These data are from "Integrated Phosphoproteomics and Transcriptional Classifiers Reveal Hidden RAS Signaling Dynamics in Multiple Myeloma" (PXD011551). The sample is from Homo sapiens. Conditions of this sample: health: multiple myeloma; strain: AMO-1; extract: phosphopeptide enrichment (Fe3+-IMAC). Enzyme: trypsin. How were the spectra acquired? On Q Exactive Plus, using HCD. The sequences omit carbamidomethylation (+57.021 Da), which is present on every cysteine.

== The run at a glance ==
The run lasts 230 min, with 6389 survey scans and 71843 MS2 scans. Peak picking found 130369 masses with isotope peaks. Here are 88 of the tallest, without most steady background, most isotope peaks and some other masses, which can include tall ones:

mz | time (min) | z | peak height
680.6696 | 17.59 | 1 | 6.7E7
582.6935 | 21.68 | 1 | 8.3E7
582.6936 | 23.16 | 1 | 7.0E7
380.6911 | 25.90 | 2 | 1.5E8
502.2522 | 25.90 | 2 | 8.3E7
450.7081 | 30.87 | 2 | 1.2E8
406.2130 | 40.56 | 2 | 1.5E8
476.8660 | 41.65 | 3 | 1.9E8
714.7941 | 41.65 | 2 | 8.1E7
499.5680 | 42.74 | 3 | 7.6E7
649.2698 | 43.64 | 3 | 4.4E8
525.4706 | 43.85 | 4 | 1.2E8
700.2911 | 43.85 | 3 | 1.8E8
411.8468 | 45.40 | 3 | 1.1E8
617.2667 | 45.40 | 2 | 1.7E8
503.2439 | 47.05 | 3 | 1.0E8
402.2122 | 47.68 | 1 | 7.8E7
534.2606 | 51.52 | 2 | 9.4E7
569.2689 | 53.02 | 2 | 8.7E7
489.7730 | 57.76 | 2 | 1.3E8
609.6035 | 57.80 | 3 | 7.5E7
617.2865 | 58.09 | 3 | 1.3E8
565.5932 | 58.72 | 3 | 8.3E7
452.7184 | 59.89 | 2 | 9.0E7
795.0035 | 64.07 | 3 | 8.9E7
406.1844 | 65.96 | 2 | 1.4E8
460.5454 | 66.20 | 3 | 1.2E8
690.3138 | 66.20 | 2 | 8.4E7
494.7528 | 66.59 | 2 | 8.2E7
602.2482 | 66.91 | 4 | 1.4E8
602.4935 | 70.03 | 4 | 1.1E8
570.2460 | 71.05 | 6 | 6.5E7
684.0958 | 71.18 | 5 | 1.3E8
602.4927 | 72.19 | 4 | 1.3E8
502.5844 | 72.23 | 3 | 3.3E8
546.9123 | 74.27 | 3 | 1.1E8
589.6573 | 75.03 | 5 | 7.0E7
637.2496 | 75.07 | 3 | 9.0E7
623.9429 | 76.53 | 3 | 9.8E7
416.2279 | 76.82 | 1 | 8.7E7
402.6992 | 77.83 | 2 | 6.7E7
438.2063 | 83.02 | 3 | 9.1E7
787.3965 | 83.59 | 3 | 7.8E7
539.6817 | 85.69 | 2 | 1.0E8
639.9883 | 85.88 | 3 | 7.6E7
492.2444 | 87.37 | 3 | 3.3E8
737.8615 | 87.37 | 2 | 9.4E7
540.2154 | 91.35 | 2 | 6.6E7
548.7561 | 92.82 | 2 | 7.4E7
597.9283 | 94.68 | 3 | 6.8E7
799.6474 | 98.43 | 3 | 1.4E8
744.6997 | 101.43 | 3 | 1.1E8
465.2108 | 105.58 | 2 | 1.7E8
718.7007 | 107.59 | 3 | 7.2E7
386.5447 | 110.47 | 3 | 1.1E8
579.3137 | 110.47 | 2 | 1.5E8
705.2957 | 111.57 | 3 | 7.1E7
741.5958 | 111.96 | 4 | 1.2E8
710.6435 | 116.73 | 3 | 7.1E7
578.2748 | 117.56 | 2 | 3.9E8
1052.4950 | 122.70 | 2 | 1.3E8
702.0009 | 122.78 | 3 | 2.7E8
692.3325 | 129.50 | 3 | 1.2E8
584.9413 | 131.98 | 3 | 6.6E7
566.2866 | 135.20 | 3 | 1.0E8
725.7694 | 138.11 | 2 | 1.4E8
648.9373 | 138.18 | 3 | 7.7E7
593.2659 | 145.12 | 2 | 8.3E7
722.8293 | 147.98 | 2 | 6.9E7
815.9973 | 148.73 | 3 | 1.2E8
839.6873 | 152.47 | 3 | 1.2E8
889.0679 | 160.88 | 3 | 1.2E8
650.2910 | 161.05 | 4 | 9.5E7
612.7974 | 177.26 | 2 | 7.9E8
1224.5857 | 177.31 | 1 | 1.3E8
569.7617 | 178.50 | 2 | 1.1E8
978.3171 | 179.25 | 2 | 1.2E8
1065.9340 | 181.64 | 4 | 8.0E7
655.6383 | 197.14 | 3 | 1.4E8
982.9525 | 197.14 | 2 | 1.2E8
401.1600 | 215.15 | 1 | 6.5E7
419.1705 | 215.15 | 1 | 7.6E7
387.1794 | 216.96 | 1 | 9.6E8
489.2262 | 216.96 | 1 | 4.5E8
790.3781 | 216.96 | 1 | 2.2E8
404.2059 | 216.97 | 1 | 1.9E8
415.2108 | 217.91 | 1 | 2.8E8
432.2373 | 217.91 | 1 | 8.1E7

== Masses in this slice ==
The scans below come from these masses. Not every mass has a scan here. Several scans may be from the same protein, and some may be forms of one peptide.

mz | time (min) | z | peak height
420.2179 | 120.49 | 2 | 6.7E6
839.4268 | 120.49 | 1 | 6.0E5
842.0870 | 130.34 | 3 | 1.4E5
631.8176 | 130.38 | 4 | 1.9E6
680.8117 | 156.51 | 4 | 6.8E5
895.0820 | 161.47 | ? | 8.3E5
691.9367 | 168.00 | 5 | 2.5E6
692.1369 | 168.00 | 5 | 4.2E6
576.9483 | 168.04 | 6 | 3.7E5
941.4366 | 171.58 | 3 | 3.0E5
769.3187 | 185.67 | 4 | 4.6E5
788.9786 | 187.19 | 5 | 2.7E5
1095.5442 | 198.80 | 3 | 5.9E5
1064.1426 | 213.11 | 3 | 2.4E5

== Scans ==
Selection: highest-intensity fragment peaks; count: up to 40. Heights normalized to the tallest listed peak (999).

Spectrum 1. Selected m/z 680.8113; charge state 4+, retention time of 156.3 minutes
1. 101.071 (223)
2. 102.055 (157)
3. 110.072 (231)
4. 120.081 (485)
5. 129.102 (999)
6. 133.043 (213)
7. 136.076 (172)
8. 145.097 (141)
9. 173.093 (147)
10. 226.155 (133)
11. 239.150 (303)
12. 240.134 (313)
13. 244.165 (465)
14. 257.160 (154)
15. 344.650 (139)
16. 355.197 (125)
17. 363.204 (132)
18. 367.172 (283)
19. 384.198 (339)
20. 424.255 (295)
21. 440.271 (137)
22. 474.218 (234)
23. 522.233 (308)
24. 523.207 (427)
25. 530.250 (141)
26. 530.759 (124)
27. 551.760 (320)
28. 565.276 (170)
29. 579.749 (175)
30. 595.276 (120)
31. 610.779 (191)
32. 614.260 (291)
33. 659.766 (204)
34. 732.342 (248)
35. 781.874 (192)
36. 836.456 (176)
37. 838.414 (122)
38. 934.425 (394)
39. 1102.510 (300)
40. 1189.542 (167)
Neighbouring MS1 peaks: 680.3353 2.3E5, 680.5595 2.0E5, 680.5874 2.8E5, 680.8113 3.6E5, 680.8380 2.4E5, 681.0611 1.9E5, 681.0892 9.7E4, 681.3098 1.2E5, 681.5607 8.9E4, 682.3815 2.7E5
Peak assignments: y3 +HRK (440.271); y8 (1102.510); y8 2+ (551.760); y9 +S (1189.542); y9 2+ (595.276); b9 2+ (523.207); b10 2+ +L (579.749); b11 2+ +C (659.766); y1-H2O (129.102); b4-H3PO4 (384.198); b7-H3PO4 2+ (367.172); b9-H3PO4 2+ (474.218); b10-H3PO4 2+ (530.759); b11-H3PO4 2+ (610.779); immonium E (102.055); immonium H (110.072); immonium F (120.081); immonium C(cam) (133.043)
Putative peptide: RSAS(ph)PHDVDLCLVSPCEFEHRK picked at isotope +1
Estimated probability: 70%
Lower-ranked matches: RS(ph)ASPHDVDLCLVSPCEFEHRK picked at isotope +1 [20%]
Too few site-determining ions to place the modification firmly.
From: Microtubule-associated protein 1S (MAP1S, Q66K74)

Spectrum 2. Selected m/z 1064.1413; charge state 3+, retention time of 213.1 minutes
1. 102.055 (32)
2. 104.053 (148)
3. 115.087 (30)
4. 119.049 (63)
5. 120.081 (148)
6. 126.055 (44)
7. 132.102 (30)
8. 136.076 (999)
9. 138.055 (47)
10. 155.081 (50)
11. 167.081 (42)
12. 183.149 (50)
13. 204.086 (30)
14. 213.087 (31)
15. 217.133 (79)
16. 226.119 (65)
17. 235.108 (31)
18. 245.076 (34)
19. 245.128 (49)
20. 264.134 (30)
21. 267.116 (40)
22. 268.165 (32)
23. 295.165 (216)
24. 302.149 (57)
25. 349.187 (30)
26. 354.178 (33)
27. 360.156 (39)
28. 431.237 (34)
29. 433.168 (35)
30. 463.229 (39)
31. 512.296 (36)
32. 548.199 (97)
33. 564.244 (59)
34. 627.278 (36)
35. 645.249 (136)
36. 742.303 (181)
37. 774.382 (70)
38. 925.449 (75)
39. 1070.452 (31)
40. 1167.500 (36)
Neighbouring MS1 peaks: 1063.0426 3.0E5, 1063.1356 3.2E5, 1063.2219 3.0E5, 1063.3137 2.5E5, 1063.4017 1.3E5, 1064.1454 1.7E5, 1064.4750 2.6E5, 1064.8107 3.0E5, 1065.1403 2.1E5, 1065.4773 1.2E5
Peak assignments: y1 +L (132.102); y2 +Y (295.165); y9 (1070.452); y10 +P (1167.500); b3 +FDP (360.156); b5 +FG (564.244); b7 +PI (774.382); a2 (235.108); internal GP (155.081); internal DP (213.087); internal PF-CO (217.133); internal PF (245.128); internal GPI (268.165); internal PFG (302.149); internal PPGP (349.187); internal PDHL (463.229); internal PGYDD (548.199); internal PPPGYD (627.278); internal PPGYDD (645.249); immonium M (104.053); immonium F (120.081); immonium Y (136.076)
Putative peptide: FDPFGPIGTS(ph)PPGPNPDHLPPPGYDDMYL
Estimated probability: 80%
Lower-ranked matches: FDPFGPIGT(ph)SPPGPNPDHLPPPGYDDMYL [10%]
Too few site-determining ions to place the modification firmly.
From: Proteasome inhibitor PI31 subunit (PSMF1, Q92530)

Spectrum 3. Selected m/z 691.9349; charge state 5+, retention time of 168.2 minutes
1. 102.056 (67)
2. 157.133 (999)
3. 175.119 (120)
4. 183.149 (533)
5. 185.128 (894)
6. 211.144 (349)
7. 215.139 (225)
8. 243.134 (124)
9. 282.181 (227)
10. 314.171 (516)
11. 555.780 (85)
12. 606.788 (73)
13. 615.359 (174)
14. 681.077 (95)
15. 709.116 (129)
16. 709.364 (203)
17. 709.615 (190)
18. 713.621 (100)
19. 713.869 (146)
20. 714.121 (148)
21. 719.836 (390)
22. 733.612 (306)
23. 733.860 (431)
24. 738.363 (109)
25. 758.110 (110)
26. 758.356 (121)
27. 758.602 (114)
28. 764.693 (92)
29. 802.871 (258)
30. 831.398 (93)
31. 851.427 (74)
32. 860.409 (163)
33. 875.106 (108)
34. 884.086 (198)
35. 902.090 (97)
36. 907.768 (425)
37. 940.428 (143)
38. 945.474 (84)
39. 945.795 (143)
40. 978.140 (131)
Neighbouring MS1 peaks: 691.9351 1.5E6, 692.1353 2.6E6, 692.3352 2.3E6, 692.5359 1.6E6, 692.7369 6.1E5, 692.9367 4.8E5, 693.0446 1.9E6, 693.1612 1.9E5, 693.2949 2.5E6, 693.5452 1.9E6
Peak assignments: y1 +R (175.119); y11 2+ (606.788); y13 2+ +PE (719.836); y25 3+ (940.428); b2 +AL (185.128); b3 +E (314.171); y15-H3PO4 2+ (802.871); a2 (157.133); internal PLA (282.181); immonium E (102.056)
Putative peptide: ALELPLAASSIPRPRT(ph)PS(ph)PESHRSPAEGSER
Estimated probability: 25%
Lower-ranked matches: ALELPLAAS(ph)SIPRPRTPS(ph)PESHRSPAEGSER [15%]; ALELPLAASS(ph)IPRPRTPS(ph)PESHRSPAEGSER [15%]; none of these [45%]
Too few site-determining ions to place the modification firmly.
From: Microtubule-associated protein 1S (MAP1S, Q66K74), if the peptide is right

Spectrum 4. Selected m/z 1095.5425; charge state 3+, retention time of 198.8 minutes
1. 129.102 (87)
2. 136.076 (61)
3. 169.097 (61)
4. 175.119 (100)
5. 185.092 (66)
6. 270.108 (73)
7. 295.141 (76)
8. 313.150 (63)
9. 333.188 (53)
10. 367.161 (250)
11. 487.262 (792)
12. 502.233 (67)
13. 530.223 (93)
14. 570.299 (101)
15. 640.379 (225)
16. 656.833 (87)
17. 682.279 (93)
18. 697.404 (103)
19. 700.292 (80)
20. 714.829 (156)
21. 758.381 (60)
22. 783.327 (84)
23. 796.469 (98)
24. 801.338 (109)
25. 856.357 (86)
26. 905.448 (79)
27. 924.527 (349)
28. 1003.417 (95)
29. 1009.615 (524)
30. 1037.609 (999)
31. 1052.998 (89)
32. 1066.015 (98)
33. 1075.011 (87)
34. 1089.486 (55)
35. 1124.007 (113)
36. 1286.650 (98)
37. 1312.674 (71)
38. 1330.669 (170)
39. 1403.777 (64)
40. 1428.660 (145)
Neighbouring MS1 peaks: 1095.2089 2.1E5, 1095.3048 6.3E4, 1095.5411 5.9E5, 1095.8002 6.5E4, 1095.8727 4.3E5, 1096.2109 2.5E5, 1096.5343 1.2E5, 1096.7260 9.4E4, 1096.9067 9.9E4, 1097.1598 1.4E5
Peak assignments: none
Putative peptide: no peptide assigned

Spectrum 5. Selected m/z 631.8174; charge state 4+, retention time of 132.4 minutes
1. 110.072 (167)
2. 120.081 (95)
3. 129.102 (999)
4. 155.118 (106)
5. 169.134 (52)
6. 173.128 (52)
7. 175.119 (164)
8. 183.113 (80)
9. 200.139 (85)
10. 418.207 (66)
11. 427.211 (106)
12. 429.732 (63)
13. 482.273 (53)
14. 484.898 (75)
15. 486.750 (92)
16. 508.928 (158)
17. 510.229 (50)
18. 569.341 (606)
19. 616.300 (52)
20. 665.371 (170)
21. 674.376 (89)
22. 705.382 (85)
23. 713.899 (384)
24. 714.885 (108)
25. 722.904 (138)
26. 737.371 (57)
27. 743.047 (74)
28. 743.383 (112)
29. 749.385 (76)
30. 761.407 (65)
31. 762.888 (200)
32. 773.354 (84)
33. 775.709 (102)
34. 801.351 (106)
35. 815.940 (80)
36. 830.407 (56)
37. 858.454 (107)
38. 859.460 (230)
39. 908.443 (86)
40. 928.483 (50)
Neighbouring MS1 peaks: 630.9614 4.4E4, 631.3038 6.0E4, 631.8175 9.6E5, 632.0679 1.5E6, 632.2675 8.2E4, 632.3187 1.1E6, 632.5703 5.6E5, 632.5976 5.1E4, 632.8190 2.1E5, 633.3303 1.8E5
Peak assignments: y1 +R (175.119); y5 (569.341); y11 2+ (616.300); y14 2+ +PPV (762.888); y14 3+ (508.928); y17 2+ +SGF (908.443); y22 3+ (775.709); b2 +KA (200.139); b9 2+ (427.211); y13-H3PO4 2+ (665.371); y14-H3PO4 2+ (713.899); y16-H3PO4 2+ (815.940); y17-H3PO4 2+ (859.460); b2-NH3 (183.113); b9-H2O 2+ (418.207); internal PSTSH (510.229); immonium H (110.072); immonium F (120.081)
Putative peptide: KAPSTSHSGFPPVANGPRS(ph)PPSLR
Estimated probability: 90%
From: Microtubule-associated protein 1S (MAP1S, Q66K74)

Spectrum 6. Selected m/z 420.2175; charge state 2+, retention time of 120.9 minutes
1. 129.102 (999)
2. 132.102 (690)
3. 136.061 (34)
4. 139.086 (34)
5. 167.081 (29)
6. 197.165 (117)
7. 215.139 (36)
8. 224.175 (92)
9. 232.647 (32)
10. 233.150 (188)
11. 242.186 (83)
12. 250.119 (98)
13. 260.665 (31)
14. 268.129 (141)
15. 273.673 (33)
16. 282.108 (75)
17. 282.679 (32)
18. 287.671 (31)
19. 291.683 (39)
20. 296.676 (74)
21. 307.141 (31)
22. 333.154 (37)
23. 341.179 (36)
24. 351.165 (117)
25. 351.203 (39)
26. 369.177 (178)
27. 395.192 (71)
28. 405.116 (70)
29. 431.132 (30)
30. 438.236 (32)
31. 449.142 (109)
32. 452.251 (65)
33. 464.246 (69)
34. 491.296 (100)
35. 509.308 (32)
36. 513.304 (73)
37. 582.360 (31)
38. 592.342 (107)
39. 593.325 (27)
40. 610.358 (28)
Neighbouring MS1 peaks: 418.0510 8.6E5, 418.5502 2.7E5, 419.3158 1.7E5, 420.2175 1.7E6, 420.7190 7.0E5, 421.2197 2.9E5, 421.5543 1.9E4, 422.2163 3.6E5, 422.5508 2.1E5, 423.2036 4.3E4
Peak assignments: y1 +L (132.102); y2 +T (233.150); b2 +KL (242.186); y2-H2O (215.139); b2-H2O (224.175); b5-H3PO4 (509.308); b6-H3PO4 (610.358)
Putative peptide: KLPS(ph)TTL
Estimated probability: 85%
Lower-ranked matches: KLPST(ph)TL [10%]
Too few site-determining ions to place the modification firmly.
From: Ribosomal protein S6 kinase alpha-1 (RPS6KA1, Q15418)

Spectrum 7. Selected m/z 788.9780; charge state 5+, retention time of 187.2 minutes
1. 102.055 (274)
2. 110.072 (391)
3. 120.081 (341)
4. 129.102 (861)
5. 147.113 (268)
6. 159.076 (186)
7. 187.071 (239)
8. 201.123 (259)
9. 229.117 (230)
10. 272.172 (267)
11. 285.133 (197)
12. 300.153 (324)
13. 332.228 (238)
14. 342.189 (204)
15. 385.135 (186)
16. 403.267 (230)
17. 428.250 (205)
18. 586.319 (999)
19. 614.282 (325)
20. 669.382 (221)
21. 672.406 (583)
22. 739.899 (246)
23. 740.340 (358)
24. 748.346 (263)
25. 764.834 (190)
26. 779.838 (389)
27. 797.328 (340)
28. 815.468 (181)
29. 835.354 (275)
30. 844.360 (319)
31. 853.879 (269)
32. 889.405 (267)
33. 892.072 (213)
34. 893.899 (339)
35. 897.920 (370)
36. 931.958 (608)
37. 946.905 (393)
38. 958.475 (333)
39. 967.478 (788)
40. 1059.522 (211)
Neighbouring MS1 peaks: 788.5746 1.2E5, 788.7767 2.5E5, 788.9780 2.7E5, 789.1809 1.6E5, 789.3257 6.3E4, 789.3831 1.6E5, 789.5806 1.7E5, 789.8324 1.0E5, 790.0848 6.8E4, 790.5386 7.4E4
Peak assignments: y1 +K (147.113); y3 +GK (332.228); y4 +A (403.267); y7 +PTA (672.406); y15 2+ (797.328); y16 2+ +L (853.879); y17 2+ +A (889.405); y18 2+ +D (946.905); b4 (428.250); b6 +TG (586.319); b7 2+ +P (342.189); b15 2+ (739.899); b19 2+ (931.958); b20 2+ +A (967.478); y1-H2O (129.102); y10-H3PO4 (958.475); y11-H3PO4 (1059.522); y15-H3PO4 2+ (748.346); y18-H3PO4 2+ (897.920); internal TG (159.076); internal EG (187.071); internal LS (201.123); internal ID (229.117); internal EGI (300.153); internal GPDD (385.135); immonium E (102.055); immonium F (120.081)
Putative peptide: KEGITGPPADSSKPIGPDDAIDALSSDFTCGS(ph)PTAAGKK picked at isotope +2
Estimated probability: 85%
Lower-ranked matches: none of these [15%]
From: Calpastatin (CAST, P20810)

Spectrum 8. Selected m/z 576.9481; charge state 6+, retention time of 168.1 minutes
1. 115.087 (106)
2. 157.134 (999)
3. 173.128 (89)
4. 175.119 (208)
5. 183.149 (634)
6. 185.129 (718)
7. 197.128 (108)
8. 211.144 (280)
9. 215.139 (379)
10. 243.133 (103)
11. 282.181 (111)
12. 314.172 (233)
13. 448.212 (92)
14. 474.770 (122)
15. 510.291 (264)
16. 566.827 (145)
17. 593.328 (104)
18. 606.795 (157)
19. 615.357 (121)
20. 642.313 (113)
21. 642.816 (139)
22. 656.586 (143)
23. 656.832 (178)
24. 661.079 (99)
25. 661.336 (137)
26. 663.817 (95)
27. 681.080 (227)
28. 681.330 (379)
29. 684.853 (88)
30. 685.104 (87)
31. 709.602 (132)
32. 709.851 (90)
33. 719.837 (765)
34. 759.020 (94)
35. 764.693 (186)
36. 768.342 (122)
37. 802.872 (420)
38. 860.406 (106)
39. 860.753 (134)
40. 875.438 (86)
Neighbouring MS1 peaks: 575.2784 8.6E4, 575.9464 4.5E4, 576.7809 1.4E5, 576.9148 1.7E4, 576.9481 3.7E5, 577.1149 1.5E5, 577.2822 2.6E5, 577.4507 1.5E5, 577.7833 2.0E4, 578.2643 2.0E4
Peak assignments: y1 +R (175.119); y4 +GSE (448.212); y11 2+ (606.795); y13 2+ +PE (719.837); b2 +AL (185.129); b3 +E (314.172); b23 3+ (875.438); y15-H3PO4 2+ (802.872); a2 (157.134); internal LP-CO (183.149); internal LP (211.144); internal LE-CO (215.139); internal LE (243.133); internal PLA (282.181)
Putative peptide: ALELPLAASSIPRPRT(ph)PS(ph)PESHRSPAEGSER picked at isotope +1
Estimated probability: 35%
Lower-ranked matches: ALELPLAAS(ph)SIPRPRTPS(ph)PESHRSPAEGSER picked at isotope +1 [25%]; ALELPLAASS(ph)IPRPRTPS(ph)PESHRSPAEGSER picked at isotope +1 [20%]; none of these [20%]
Too few site-determining ions to place the modification firmly.
From: Microtubule-associated protein 1S (MAP1S, Q66K74)

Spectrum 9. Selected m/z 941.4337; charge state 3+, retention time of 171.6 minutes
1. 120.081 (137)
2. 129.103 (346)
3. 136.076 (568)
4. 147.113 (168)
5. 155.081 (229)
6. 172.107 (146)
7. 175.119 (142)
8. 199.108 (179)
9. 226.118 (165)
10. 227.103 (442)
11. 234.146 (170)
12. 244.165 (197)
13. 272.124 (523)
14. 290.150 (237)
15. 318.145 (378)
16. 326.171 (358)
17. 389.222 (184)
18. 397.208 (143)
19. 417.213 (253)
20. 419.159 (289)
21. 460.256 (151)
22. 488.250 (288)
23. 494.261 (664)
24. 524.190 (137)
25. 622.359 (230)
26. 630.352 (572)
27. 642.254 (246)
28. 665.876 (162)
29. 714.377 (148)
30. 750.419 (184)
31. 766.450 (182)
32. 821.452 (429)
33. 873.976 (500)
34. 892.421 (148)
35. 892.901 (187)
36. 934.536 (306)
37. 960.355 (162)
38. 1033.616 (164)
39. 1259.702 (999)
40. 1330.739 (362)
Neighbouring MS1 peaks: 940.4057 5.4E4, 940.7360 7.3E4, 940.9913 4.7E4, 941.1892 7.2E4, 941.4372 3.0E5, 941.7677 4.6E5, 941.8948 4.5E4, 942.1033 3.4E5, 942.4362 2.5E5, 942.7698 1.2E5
Peak assignments: y1 +K (147.113); y2 +S (234.146); y3 +Y (397.208); y3 2+ (199.108); y4 +P (494.261); y5 +K (622.359); y6 +Q (750.419); y7 +A (821.452); y8 +L (934.536); y11 +PEV (1259.702); y11 2+ (630.352); y12 +A (1330.739); y12 2+ (665.876); y16 2+ (873.976); b3 +GDV (272.124); b4 +M(ox) (419.159); y1-H2O (129.103); internal PG (155.081); internal PE (227.103); internal PGY (318.145); internal PEV (326.171); internal KPY (389.222); internal PGYV (417.213); internal PGYVA (488.250); immonium Y (136.076)
Putative peptide: GDVM(ox)STACGT(ph)PGYVAPEVLAQKPYSK
Estimated probability: 60%
Lower-ranked matches: GDVM(ox)ST(ph)ACGTPGYVAPEVLAQKPYSK [25%]; GDVM(ox)S(ph)TACGTPGYVAPEVLAQKPYSK [15%]
Too few site-determining ions to place the modification firmly.
From: Calcium/calmodulin-dependent protein kinase type 1D (CAMK1D, Q8IU85)

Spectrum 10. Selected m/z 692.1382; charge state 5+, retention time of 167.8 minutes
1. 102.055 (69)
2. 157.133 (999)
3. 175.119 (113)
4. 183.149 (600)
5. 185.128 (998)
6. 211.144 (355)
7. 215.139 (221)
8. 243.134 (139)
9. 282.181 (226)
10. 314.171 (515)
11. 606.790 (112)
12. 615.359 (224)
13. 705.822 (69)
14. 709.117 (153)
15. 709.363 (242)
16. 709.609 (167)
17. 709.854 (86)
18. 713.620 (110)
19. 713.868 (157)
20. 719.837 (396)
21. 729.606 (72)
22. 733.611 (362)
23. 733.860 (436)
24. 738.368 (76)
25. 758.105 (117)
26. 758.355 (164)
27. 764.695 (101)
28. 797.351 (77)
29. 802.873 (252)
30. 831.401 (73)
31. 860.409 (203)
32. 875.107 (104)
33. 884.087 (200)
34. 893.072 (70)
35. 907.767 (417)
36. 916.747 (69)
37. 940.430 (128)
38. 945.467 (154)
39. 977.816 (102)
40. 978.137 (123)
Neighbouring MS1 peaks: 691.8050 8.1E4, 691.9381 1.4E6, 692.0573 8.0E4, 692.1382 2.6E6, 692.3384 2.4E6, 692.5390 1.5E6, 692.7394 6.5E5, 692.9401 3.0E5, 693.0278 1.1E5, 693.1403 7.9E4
Peak assignments: y1 +R (175.119); y11 2+ (606.790); y13 2+ +PE (719.837); y20 3+ (797.351); y23 3+ +SSI (893.072); y24 3+ +A (916.747); y25 3+ +A (940.430); b2 +AL (185.128); b3 +E (314.171); y15-H3PO4 2+ (802.873); a2 (157.133); internal LP-CO (183.149); internal LP (211.144); internal LE-CO (215.139); internal LE (243.134); internal PLA (282.181); immonium E (102.055)
Putative peptide: ALELPLAASSIPRPRT(ph)PS(ph)PESHRSPAEGSER picked at isotope +1
Estimated probability: 40%
Lower-ranked matches: ALELPLAAS(ph)SIPRPRTPS(ph)PESHRSPAEGSER picked at isotope +1 [25%]; ALELPLAASS(ph)IPRPRTPS(ph)PESHRSPAEGSER picked at isotope +1 [20%]; none of these [15%]
Too few site-determining ions to place the modification firmly.
From: Microtubule-associated protein 1S (MAP1S, Q66K74)

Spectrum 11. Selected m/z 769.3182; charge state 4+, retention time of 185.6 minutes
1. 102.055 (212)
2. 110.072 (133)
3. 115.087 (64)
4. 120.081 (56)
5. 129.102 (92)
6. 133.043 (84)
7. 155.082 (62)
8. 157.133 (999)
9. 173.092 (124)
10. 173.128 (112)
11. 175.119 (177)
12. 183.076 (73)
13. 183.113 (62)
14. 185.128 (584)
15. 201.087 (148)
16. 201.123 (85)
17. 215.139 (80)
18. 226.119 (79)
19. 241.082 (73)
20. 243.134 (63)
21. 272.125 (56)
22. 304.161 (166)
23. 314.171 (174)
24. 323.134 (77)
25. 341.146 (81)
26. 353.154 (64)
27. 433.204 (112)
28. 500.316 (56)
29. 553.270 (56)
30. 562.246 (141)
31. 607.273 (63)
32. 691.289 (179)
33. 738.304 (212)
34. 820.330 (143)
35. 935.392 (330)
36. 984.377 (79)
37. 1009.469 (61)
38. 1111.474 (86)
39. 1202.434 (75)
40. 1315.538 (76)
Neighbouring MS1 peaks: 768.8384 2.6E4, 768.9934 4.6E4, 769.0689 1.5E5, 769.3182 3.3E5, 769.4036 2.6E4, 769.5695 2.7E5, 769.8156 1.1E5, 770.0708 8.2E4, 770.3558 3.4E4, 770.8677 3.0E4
Peak assignments: y1 +R (175.119); y2 +E (304.161); y3 +E (433.204); y4 +E (562.246); y5 +E (691.289); y6 +E (820.330); b2 +AL (185.128); b3 +E (314.171); y16-H3PO4 2+ (984.377); a2 (157.133); internal EA-CO (173.092); internal SL-CO (173.128); internal EA-H2O (183.076); internal SL-H2O (183.113); internal EA (201.087); internal SL (201.123); internal LE-CO (215.139); internal LE (243.134); internal EAA (272.125); internal SQH (353.154); immonium E (102.055); immonium H (110.072); immonium C(cam) (133.043)
Putative peptide: ALEAASLSQHPPSLCIS(ph)DS(ph)EEEEEER picked at isotope +1
Estimated probability: 15%
Lower-ranked matches: ALEAASLSQHPPS(ph)LCIS(ph)DSEEEEEER picked at isotope +1 [15%]; ALEAASLSQHPPS(ph)LCISDS(ph)EEEEEER picked at isotope +1 [15%]; ALEAAS(ph)LSQHPPSLCIS(ph)DSEEEEEER picked at isotope +1 [10%]; none of these [45%]
Too few site-determining ions to place the modification firmly.
From: Ribosomal RNA-processing protein 8 (RRP8, O43159), if the peptide is right

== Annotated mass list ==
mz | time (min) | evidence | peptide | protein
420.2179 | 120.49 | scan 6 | KLPS(ph)TTL (site uncertain) | RPS6KA1
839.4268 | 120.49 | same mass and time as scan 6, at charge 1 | KLPS(ph)TTL (site uncertain) | RPS6KA1
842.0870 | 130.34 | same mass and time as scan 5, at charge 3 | KAPSTSHSGFPPVANGPRS(ph)PPSLR | MAP1S
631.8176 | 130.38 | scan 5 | KAPSTSHSGFPPVANGPRS(ph)PPSLR | MAP1S
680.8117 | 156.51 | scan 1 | RSAS(ph)PHDVDLCLVSPCEFEHRK picked at isotope +1 (site uncertain) | MAP1S
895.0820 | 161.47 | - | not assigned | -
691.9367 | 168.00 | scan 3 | ALELPLAASSIPRPRT(ph)PS(ph)PESHRSPAEGSER (only a guess) | MAP1S, if the peptide is right
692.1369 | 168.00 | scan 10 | ALELPLAASSIPRPRT(ph)PS(ph)PESHRSPAEGSER picked at isotope +1 (site uncertain) | MAP1S
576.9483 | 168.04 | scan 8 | ALELPLAASSIPRPRT(ph)PS(ph)PESHRSPAEGSER picked at isotope +1 (site uncertain) | MAP1S
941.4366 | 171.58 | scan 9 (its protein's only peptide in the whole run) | GDVM(ox)STACGT(ph)PGYVAPEVLAQKPYSK (site uncertain) | CAMK1D (rests on one peptide)
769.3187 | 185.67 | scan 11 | ALEAASLSQHPPSLCIS(ph)DS(ph)EEEEEER picked at isotope +1 (only a guess) | RRP8, if the peptide is right
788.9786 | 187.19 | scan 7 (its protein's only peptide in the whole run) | KEGITGPPADSSKPIGPDDAIDALSSDFTCGS(ph)PTAAGKK picked at isotope +2 | CAST (rests on one peptide)
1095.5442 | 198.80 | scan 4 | not assigned | -
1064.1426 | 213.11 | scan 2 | FDPFGPIGTS(ph)PPGPNPDHLPPPGYDDMYL (site uncertain) | PSMF1

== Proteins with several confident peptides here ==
- Scans 1, 5, 8 and 10: 3 peptides of Microtubule-associated protein 1S (MAP1S, Q66K74). These scans cover residues 564-587, 623-653 and 728-749 of its 1059 residues. Scan 3 may belong here too.